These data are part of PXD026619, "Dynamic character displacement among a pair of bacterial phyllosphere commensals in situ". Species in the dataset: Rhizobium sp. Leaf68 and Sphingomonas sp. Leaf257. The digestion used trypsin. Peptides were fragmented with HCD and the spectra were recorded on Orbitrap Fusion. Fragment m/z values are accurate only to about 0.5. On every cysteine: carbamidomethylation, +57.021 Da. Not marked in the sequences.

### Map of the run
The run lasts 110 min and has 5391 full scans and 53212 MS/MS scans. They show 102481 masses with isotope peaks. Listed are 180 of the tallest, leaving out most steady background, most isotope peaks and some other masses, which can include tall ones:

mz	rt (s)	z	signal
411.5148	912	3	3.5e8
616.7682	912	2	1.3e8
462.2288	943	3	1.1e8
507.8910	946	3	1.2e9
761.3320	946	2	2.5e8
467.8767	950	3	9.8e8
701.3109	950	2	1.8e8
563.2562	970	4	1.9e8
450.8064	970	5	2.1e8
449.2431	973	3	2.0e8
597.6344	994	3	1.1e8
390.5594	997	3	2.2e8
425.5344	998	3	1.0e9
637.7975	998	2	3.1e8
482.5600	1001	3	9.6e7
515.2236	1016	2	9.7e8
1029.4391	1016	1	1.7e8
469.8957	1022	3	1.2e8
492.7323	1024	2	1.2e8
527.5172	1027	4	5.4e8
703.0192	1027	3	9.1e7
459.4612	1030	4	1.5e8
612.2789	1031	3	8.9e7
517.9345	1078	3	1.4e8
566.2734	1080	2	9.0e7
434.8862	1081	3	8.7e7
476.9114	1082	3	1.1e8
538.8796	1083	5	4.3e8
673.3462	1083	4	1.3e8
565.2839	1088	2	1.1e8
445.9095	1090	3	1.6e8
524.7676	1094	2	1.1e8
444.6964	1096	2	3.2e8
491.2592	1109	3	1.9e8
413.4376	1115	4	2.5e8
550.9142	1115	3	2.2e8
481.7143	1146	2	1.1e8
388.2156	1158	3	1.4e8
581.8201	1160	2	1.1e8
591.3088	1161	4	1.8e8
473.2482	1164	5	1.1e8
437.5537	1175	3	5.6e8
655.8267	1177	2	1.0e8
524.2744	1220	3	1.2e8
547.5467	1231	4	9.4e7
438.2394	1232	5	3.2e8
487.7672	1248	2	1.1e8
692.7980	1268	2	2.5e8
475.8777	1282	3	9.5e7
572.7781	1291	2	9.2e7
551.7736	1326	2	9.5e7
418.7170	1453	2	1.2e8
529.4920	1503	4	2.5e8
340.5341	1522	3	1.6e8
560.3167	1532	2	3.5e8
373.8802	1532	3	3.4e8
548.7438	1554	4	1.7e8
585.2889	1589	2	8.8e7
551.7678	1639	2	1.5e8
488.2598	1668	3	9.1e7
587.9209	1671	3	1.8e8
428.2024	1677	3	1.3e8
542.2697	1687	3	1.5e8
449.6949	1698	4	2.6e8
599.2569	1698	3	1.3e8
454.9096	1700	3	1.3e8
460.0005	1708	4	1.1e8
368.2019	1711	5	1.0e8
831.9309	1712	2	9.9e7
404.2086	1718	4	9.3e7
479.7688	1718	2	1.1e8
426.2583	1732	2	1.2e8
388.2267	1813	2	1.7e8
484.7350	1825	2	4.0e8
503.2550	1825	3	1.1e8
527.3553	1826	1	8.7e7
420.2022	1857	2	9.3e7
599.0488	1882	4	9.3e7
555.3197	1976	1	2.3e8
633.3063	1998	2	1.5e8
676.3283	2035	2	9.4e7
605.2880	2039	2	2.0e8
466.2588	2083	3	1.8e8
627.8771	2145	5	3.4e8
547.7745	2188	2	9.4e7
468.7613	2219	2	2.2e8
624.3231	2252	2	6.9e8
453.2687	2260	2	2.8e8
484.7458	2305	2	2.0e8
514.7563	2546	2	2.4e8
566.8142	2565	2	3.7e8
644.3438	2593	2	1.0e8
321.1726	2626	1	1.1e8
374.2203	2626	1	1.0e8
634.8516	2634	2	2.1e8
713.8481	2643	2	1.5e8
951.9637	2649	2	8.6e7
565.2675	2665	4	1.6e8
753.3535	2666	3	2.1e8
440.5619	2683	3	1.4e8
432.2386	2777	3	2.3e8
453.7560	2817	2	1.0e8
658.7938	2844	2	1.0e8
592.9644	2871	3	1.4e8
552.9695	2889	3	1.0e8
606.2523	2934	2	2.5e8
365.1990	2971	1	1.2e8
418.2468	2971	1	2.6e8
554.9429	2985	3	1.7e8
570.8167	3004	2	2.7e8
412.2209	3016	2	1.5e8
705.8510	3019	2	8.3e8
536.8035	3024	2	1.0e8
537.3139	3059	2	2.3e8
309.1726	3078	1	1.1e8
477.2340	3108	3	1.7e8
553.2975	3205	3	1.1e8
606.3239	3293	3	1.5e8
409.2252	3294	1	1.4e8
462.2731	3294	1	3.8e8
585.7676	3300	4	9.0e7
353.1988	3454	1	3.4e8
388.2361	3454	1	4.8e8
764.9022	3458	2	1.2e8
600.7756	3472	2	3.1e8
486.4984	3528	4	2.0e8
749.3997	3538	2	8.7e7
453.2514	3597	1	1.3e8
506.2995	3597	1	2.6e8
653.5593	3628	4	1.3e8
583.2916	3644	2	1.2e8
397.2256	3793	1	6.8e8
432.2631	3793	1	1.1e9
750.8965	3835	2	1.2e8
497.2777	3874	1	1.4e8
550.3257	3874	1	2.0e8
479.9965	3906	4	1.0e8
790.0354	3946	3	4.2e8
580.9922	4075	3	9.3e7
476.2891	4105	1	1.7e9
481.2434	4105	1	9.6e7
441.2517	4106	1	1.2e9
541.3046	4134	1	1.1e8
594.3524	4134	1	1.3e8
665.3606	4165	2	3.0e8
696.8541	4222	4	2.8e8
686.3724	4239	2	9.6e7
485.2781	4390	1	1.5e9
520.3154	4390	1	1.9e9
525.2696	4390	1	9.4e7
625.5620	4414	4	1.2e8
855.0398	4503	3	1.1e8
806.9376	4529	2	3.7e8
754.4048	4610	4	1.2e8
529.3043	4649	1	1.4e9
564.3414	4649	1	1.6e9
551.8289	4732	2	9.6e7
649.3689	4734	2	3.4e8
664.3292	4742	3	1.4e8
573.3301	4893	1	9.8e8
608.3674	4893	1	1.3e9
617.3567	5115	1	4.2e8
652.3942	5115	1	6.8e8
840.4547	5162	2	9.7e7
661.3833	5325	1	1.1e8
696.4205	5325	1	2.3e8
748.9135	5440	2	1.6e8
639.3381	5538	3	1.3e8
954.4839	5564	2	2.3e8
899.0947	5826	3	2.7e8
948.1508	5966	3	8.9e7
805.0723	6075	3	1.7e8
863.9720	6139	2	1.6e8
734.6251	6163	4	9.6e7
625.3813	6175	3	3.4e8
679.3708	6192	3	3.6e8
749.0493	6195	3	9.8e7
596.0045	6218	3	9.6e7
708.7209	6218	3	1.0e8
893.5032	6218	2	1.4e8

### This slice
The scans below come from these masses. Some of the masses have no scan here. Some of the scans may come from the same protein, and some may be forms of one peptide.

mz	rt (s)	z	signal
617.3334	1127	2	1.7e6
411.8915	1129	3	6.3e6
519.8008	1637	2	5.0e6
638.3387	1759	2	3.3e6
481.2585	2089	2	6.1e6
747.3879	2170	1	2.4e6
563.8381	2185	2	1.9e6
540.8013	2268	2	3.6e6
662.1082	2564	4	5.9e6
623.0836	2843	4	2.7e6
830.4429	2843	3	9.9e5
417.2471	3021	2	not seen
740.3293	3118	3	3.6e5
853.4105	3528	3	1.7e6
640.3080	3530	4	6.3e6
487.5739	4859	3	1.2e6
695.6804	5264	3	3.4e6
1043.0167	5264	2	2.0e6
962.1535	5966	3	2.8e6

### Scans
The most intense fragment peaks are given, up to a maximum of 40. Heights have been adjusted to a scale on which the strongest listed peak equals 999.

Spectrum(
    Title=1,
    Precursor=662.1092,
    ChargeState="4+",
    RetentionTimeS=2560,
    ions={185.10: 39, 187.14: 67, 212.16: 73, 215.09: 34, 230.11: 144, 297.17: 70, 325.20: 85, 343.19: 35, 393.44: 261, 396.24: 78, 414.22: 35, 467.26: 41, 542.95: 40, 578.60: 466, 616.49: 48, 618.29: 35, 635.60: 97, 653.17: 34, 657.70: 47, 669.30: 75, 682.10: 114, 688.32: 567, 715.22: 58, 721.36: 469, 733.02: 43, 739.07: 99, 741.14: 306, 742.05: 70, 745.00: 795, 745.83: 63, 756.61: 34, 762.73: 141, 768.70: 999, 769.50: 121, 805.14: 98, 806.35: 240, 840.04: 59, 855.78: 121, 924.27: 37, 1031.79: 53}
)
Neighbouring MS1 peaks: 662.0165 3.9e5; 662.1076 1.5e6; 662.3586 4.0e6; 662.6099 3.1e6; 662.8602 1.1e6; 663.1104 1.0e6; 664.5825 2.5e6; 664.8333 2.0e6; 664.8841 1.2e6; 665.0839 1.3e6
Ranking: {"GATLAAVGTGHTKPIDAPSDGVQAVRR": "confident, 99%"}
Fragment assignments:
y7(2+)	393.44
y10(2+)	542.95
y11(2+)	578.60
y14(2+)	741.14
y15(2+)	805.14
y16(2+)	855.78
y17(2+)	924.27
y17(3+)	616.49
y18(3+)	635.60
y19(3+)	669.30
y20(2+)	1031.79
y21(3+)	721.36
y22(3+)	745.00
y23(3+)	768.70
y24(3+)	806.35
y25(3+)	840.04
b3	230.11
b4	343.19
b5	414.22
y20-18(3+)	682.10
b3-18	212.16
b4-18	325.20
b5-18	396.24
b6-18	467.26
b15(2+) or y20(3+)	688.32
y22-18(3+) or y22-17(3+)	739.07
parent-18(4+)	657.70

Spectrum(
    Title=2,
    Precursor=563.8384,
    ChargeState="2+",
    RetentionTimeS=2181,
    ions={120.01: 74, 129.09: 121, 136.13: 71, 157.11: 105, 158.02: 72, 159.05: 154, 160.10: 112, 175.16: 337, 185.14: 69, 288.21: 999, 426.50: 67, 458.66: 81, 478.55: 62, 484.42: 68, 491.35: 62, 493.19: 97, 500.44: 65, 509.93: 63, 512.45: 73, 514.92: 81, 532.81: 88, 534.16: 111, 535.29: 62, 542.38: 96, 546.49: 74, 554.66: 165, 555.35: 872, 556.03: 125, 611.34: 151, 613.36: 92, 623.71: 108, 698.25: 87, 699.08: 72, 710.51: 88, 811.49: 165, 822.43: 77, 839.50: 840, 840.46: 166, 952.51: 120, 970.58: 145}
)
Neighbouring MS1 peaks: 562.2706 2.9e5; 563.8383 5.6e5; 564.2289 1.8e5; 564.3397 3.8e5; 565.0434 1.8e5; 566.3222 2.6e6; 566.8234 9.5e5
Ranking: {"RAVNAVVELR": "confident, 99%"}
Fragment assignments:
y1	175.16
y2	288.21
y9	970.58
b5	512.45
b6	611.34
b7	710.51
b8	839.50
b9	952.51
y1-18	157.11
b8-17	822.43
a1	129.09
a8	811.49
parent-18(2+)	554.66
b8 iso1	840.46

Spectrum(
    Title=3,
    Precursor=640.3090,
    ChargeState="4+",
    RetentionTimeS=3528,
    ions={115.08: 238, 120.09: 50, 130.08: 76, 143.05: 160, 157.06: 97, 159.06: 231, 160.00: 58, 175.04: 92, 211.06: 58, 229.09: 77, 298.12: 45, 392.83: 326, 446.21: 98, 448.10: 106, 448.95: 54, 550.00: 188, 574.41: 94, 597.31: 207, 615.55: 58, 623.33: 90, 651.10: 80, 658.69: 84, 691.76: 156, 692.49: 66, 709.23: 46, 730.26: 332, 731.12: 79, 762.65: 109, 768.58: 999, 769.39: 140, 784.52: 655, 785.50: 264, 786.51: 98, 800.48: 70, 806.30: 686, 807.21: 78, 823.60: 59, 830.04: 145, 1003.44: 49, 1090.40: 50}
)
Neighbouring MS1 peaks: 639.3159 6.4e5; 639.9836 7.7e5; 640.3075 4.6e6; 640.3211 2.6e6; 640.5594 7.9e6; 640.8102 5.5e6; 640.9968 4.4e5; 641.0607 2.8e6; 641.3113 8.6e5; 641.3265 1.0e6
Ranking: {"AAIDDVERGSEDSDWQPLKEAAR": "confident, 99%"}
Fragment assignments:
y1	175.04
y4	446.21
y5	574.41
y7	784.52
y7(2+)	392.83
y9(2+)	550.00
y11(2+)	651.10
y17(3+)	658.69
y18(3+)	691.76
y19(3+)	730.26
y20(3+)	768.58
y21(3+)	806.30
y22(3+)	830.04
b2	143.05
y1-18	157.06
y2-17	229.09
a2	115.08
imm(W)	159.06
y7 iso1	785.50

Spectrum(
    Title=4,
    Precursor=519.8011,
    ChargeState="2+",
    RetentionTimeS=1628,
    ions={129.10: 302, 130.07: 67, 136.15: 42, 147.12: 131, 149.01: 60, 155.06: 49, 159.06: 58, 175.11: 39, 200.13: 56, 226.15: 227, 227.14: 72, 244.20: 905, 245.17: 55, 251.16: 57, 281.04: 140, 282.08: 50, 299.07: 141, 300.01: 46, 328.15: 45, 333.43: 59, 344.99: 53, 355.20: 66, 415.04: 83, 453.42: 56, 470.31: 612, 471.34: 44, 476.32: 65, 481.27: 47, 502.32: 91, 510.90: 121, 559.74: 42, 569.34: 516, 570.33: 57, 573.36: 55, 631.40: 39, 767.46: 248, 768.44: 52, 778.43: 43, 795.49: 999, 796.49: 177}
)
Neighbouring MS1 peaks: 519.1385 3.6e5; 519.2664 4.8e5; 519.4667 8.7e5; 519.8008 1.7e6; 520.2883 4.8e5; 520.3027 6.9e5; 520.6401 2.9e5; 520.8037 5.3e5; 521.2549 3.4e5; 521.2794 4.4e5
Ranking: {"RVVDVPEPK": "confident, 99%"}
Fragment assignments:
y1	147.12
y2	244.20
y4	470.31
y5	569.34
b7	795.49
y2-18	226.15
b7-17	778.43
a1	129.10
a7	767.46
parent-18(2+)	510.90
y4 iso1	471.34
y5 iso1	570.33
b7 iso1	796.49

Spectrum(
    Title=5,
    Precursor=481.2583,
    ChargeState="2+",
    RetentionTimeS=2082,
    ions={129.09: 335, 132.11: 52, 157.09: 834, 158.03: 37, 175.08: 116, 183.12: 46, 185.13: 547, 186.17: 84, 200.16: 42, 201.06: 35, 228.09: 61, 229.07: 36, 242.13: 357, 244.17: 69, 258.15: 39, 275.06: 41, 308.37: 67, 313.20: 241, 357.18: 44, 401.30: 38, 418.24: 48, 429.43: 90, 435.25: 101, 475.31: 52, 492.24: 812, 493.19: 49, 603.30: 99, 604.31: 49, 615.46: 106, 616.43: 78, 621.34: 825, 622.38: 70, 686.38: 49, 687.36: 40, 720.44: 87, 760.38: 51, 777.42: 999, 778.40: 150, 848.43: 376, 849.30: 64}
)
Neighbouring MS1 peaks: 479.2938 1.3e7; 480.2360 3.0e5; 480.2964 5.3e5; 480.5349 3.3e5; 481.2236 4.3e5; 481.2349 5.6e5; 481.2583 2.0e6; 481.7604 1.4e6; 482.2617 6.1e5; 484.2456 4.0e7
Ranking: {"LAGVEGPYR": "confident, 99%"}
Fragment assignments:
y1	175.08
y3	435.25
y4	492.24
y5	621.34
y6	720.44
y7	777.42
y8	848.43
b2	185.13
b3	242.13
y3-17	418.24
y4-17	475.31
y5-18	603.30
y7-17	760.38
a2	157.09
a4	313.20
y4 iso1	493.19
y5 iso1	622.38
y7 iso1	778.40
y8 iso1	849.30

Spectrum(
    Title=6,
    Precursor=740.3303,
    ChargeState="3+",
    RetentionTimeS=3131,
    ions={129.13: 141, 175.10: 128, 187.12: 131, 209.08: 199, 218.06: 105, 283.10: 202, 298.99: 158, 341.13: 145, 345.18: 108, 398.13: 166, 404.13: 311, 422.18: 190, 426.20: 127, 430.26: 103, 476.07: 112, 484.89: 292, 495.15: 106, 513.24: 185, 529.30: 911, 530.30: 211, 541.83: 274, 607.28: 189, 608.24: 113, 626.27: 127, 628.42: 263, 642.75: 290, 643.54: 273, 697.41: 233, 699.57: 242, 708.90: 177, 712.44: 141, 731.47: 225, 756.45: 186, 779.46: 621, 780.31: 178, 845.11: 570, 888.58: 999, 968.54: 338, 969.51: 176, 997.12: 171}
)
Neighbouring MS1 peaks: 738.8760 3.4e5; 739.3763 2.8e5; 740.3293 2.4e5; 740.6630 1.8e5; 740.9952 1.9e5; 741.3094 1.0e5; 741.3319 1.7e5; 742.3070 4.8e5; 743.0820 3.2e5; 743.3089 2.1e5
Ranking: {"EPGCSMCLAMNPDKVPAGER": "confident, 99%"}
Fragment assignments:
y1	175.10
y5	529.30
y6	628.42
y7	756.45
y9	968.54
y9(2+)	484.89
y10(2+)	541.83
y11(2+)	607.28
y12(2+)	642.75
y13(2+)	699.57
y14(2+)	779.46
y15(2+)	845.11
y16(2+)	888.58
y18(2+)	997.12
y19(3+)	697.41
b11(2+)	626.27
b2-18	209.08
b4-18	426.20
b5-18	513.24
y5 iso1	530.30
y9 iso1	969.51

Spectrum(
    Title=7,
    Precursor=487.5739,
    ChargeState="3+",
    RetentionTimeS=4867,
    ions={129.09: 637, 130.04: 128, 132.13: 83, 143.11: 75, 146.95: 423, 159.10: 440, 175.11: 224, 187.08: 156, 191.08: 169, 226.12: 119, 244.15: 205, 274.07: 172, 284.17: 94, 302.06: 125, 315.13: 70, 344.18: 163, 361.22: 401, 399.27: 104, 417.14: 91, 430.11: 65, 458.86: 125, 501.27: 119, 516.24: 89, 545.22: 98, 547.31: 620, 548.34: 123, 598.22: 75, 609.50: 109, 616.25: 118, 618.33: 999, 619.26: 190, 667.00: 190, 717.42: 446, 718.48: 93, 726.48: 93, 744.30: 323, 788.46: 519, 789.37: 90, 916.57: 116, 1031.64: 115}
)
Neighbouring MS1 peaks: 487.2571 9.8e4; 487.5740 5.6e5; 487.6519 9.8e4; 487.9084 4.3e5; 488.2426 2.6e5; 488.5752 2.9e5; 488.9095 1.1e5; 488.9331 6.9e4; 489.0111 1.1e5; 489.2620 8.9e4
Ranking: {"GADWDKAVAWWR": "confident, 99%"}
Fragment assignments:
y1	175.11
y2	361.22
y3	547.31
y3(2+)	274.07
y4	618.33
y5	717.42
y6	788.46
y7	916.57
y7(2+)	458.86
y8	1031.64
y8(2+)	516.24
y9(2+)	609.50
y10(2+)	667.00
b2	129.09
b3	244.15
b4	430.11
b5	545.22
b7	744.30
y2-17	344.18
b3-18	226.12
imm(W)	159.10
y3 iso1	548.34
y4 iso1	619.26
y5 iso1	718.48
y6 iso1	789.37

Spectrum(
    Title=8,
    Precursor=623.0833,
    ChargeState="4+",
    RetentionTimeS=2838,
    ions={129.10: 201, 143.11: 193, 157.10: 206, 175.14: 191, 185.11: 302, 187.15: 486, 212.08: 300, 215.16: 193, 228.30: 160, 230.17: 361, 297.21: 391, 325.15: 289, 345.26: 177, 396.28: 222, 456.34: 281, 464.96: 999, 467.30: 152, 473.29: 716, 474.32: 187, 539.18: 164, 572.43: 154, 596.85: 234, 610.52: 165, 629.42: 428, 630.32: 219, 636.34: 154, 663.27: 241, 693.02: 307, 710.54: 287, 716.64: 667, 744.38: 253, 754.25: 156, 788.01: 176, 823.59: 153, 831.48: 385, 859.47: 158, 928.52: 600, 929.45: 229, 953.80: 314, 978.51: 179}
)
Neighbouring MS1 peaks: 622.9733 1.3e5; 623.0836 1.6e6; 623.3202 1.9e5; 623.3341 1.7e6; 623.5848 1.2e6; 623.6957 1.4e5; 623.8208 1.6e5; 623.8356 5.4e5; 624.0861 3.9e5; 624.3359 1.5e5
Compared with scan 1, this peptide measures about 156.10 Da lighter. Shared peaks include scan 1's b3. Moved by the same mass, divided by the ion's charge: scan 1's y10(2+) to 464.96 (y9(2+) here), y20(2+) to 953.80 (y19(2+) here), y22(3+) to 693.02 (y21(3+) here), y23(3+) to 716.64 (y22(3+) here), y24(3+) to 754.25 (y23(3+) here).
Ranking: {"GATLAAVGTGHTKPIDAPSDGVQAVR": "confident, 99%"}
Fragment assignments:
y1	175.14
y3	345.26
y4	473.29
y5	572.43
y6	629.42
y7	744.38
y8	831.48
y9	928.52
y9(2+)	464.96
y19(2+)	953.80
y19(3+)	636.34
y21(3+)	693.02
y22(3+)	716.64
y23(3+)	754.25
y24(3+)	788.01
b2	129.10
b3	230.17
y1-18	157.10
b4-18	325.15
b5-18	396.28
b6-18	467.30
y13(2+) or y20-18(3+)	663.27
y4 iso1	474.32
y6 iso1	630.32
y9 iso1	929.45

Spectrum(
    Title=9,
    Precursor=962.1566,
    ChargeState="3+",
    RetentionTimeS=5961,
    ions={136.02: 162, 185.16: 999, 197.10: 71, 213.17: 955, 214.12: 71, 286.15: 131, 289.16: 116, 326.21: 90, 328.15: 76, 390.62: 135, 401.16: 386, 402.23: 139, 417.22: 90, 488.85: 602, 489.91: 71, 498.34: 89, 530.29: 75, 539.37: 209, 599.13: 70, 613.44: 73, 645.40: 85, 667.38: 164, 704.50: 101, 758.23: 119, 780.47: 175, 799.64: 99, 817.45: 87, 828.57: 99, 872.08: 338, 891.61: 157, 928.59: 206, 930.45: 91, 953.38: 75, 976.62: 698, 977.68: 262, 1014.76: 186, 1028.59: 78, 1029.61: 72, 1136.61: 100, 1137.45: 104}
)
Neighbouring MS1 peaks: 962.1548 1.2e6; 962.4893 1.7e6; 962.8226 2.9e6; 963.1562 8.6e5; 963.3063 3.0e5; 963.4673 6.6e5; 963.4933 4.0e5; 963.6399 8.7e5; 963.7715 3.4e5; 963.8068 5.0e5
Ranking: {"LVLGDDPFTAISGGSEEGYPVLQHINR": "confident, 99%"}
Fragment assignments:
y2	289.16
y3	402.23
y4	539.37
y5	667.38
y6	780.47
y8	976.62
y8(2+)	488.85
y10(2+)	599.13
y15(2+)	828.57
y16(2+)	872.08
y17(2+)	928.59
y19(2+)	1014.76
y21(2+)	1136.61
y21(3+)	758.23
y25(3+)	891.61
b2	213.17
b3	326.21
b5	498.34
b6	613.44
a2	185.16
a9	930.45
imm(Y)	136.02
y8 iso1	977.68

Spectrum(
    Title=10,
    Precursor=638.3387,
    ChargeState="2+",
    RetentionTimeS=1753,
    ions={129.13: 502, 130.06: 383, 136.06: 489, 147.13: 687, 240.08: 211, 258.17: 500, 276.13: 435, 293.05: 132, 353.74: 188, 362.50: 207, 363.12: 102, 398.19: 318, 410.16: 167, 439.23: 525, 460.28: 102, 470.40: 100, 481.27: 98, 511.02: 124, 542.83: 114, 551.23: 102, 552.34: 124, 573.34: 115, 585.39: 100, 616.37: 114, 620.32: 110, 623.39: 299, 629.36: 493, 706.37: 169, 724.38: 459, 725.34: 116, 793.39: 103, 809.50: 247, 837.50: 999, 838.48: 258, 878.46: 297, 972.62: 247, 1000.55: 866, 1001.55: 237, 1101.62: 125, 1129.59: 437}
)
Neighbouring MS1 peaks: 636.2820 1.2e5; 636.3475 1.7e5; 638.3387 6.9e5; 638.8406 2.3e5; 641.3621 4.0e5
Ranking: {"[Acetyl]-AQRPQTLYEK": "confident, 99%"}
Fragment assignments:
y1	147.13
y2	276.13
y3	439.23
y4	552.34
y7	878.46
b3	398.19
b5	623.39
b6	724.38
b7	837.50
b8	1000.55
b9	1129.59
y1-18	129.13
y2-18	258.17
b6-18	706.37
a7	809.50
a9	1101.62
parent-18(2+)	629.36
imm(Y)	136.06
b6 iso1	725.34
b7 iso1	838.48
b8 iso1	1001.55

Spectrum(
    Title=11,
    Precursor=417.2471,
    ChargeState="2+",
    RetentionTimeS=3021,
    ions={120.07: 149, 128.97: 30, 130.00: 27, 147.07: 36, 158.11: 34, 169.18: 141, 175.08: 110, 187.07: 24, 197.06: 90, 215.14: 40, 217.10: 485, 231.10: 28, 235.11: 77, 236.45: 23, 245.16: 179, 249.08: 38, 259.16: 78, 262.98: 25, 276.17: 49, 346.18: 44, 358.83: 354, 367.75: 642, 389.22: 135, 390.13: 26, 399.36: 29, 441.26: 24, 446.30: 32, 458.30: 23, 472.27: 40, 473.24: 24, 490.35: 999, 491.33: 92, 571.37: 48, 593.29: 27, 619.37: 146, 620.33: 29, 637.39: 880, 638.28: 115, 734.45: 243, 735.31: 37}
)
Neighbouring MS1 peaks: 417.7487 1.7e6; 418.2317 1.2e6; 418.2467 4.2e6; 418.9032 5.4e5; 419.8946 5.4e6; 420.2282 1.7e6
Ranking: {"VPFTLTR": "confident, 99%"}
Fragment assignments:
y1	175.08
y2	276.17
y3	389.22
y4	490.35
y5	637.39
y6	734.45
y6(2+)	367.75
b2	197.06
y1-17	158.11
y2-17	259.16
y4-18	472.27
y5-18	619.37
y6-18(2+)	358.83
a2	169.18
imm(F)	120.07
y3 iso1	390.13
y4 iso1	491.33
y5 iso1	638.28
y6 iso1	735.31

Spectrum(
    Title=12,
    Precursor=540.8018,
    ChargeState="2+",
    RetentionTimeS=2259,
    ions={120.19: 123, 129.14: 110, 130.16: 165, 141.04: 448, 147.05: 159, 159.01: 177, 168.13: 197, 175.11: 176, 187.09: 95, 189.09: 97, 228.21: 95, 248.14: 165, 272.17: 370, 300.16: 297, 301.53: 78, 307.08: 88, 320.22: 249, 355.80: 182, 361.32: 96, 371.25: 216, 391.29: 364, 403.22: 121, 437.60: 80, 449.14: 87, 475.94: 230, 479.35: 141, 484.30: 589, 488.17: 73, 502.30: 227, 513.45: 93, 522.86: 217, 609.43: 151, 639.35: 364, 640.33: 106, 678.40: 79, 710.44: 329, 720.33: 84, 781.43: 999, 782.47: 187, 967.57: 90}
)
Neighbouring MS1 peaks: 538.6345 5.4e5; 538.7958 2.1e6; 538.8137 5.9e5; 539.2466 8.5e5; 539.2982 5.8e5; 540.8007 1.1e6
Ranking: {"IWAAHVVER": "confident, 99%"}
Fragment assignments:
y1	175.11
y3	403.22
y4	502.30
y5	639.35
y5(2+)	320.22
y6	710.44
y6(2+)	355.80
y7	781.43
y7(2+)	391.29
y8	967.57
y8(2+)	484.30
b2	300.16
b3	371.25
b6	678.40
a2	272.17
imm(W)	159.01
y5 iso1	640.33
y7 iso1	782.47

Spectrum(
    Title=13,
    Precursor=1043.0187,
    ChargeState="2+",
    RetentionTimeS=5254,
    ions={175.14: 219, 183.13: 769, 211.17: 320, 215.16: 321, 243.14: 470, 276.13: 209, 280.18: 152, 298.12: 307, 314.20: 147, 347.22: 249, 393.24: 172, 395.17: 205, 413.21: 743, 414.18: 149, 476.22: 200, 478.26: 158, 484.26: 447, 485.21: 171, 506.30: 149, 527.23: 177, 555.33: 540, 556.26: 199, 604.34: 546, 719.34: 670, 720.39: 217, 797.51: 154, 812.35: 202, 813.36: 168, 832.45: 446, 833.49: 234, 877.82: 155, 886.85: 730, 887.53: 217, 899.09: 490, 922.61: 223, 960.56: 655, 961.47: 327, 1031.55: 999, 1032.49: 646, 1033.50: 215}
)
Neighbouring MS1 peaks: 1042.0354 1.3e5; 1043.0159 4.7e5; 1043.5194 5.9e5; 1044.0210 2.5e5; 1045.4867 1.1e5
Ranking: {"ELAPISDAAWAQIDQEATR": "confident, 99%"}
Fragment assignments:
y1	175.14
y2	276.13
y3	347.22
y4	476.22
y5	604.34
y6	719.34
y7	832.45
y8	960.56
y9	1031.55
b2	243.14
b3	314.20
b8	797.51
b4-18	393.24
b5-18	506.30
a2	215.16
y6 iso1	720.39
y7 iso1	833.49
y8 iso1	961.47
y9 iso1	1032.49

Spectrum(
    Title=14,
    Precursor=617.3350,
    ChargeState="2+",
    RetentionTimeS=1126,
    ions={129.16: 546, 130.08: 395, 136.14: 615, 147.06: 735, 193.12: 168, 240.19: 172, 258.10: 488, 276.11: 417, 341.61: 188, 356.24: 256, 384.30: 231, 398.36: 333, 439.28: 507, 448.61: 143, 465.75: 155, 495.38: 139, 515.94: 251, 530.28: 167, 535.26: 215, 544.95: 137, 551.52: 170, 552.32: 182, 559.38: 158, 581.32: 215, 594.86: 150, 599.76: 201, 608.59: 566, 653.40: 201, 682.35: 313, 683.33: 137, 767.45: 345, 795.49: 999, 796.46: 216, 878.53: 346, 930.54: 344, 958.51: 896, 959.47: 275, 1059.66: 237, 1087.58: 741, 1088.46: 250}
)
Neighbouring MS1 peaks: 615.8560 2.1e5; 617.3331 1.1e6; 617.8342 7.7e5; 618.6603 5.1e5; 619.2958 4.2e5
Against scan 10, the neutral mass is about 42.01 Da lighter. Shared peaks include that scan's y1, y2, y3, y4 and y7. Moved by the same mass: that scan's b3 to 356.24, b5 to 581.32, b6 to 682.35, b7 to 795.49, b8 to 958.51.
Ranking: {"AQRPQTLYEK": "confident, 99%"}
Fragment assignments:
y1	147.06
y2	276.11
y3	439.28
y4	552.32
y5	653.40
y7	878.53
b3	356.24
b5	581.32
b6	682.35
b7	795.49
b7(2+)	398.36
b8	958.51
b9	1087.58
y1-18	129.16
y4-17	535.26
parent-18(2+)	608.59
imm(Y)	136.14
b6 iso1	683.33
b7 iso1	796.46
b8 iso1	959.47
b9 iso1	1088.46

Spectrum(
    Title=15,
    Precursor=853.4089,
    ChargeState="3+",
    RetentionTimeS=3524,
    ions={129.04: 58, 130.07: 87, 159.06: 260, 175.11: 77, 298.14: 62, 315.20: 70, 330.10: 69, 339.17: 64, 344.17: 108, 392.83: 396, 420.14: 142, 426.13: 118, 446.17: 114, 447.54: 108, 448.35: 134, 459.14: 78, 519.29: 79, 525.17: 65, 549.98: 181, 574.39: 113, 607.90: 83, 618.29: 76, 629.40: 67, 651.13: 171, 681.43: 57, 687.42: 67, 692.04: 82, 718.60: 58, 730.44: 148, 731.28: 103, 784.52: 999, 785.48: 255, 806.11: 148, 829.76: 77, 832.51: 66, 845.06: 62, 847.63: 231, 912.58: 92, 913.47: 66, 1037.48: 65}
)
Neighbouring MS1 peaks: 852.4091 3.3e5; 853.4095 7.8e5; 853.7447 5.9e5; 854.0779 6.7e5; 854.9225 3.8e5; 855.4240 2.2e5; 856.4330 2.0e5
The same neutral mass as scan 3, at another charge and at about the same time. The peaks in common include that scan's y5, y7, y7(2+), y9(2+), y11(2+), y18(3+), y21(3+) and y22(3+).
Ranking: {"AAIDDVERGSEDSDWQPLKEAAR": "confident, 99%"}
Fragment assignments:
y1	175.11
y4	446.17
y5	574.39
y6	687.42
y6(2+)	344.17
y7	784.52
y7(2+)	392.83
y8	912.58
y9(2+)	549.98
y11(2+)	651.13
y15(2+)	845.06
y18(3+)	692.04
y21(3+)	806.11
y22(3+)	829.76
parent-18(3+)	847.63
imm(W)	159.06
y7 iso1	785.48
y8 iso1	913.47

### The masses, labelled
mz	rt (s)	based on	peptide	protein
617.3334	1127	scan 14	AQRPQTLYEK	leuC
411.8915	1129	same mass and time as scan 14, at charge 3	AQRPQTLYEK	leuC
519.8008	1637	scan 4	RVVDVPEPK	Bacteriocin family protein (A0A7Y7QYR0)
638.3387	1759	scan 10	[Acetyl]-AQRPQTLYEK	leuC
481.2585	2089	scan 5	LAGVEGPYR	Bacteriocin family protein (A0A7Y7QYR0)
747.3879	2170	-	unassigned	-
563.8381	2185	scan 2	RAVNAVVELR	Bacteriocin family protein (A0A7Y7QYR0)
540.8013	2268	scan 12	IWAAHVVER	leuC
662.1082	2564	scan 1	GATLAAVGTGHTKPIDAPSDGVQAVRR	Bacteriocin family protein (A0A7Y7QYR0)
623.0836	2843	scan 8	GATLAAVGTGHTKPIDAPSDGVQAVR	Bacteriocin family protein (A0A7Y7QYR0)
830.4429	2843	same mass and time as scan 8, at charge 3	GATLAAVGTGHTKPIDAPSDGVQAVR	Bacteriocin family protein (A0A7Y7QYR0)
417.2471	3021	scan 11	VPFTLTR	Bacteriocin family protein (A0A7Y7QYR0)
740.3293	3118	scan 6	EPGCSMCLAMNPDKVPAGER	a variant or close relative of leuC
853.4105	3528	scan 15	AAIDDVERGSEDSDWQPLKEAAR	Bacteriocin family protein (A0A7Y7QYR0)
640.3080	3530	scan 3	AAIDDVERGSEDSDWQPLKEAAR	Bacteriocin family protein (A0A7Y7QYR0)
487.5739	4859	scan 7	GADWDKAVAWWR	a variant or close relative of leuC
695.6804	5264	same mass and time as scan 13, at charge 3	ELAPISDAAWAQIDQEATR	Bacteriocin family protein (A0A7Y7QYR0)
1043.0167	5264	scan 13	ELAPISDAAWAQIDQEATR	Bacteriocin family protein (A0A7Y7QYR0)
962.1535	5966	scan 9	LVLGDDPFTAISGGSEEGYPVLQHINR	Bacteriocin family protein (A0A7Y7QYR0)

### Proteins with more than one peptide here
- Scans 1, 2, 3, 4, 5, 8, 9, 11, 13 and 15: 9 peptides of Bacteriocin family protein (HKX05_05130, A0A7Y7QYR0, Sphingomonas sanguinis). These scans cover residues 7-25, 35-109 and 162-197 of its 273 residues.
- Scans 6, 7, 10, 12 and 14: 4 peptides of 3-isopropylmalate dehydratase large subunit (leuC, A0A147J2F6, Sphingomonas sanguinis) or of its close relatives.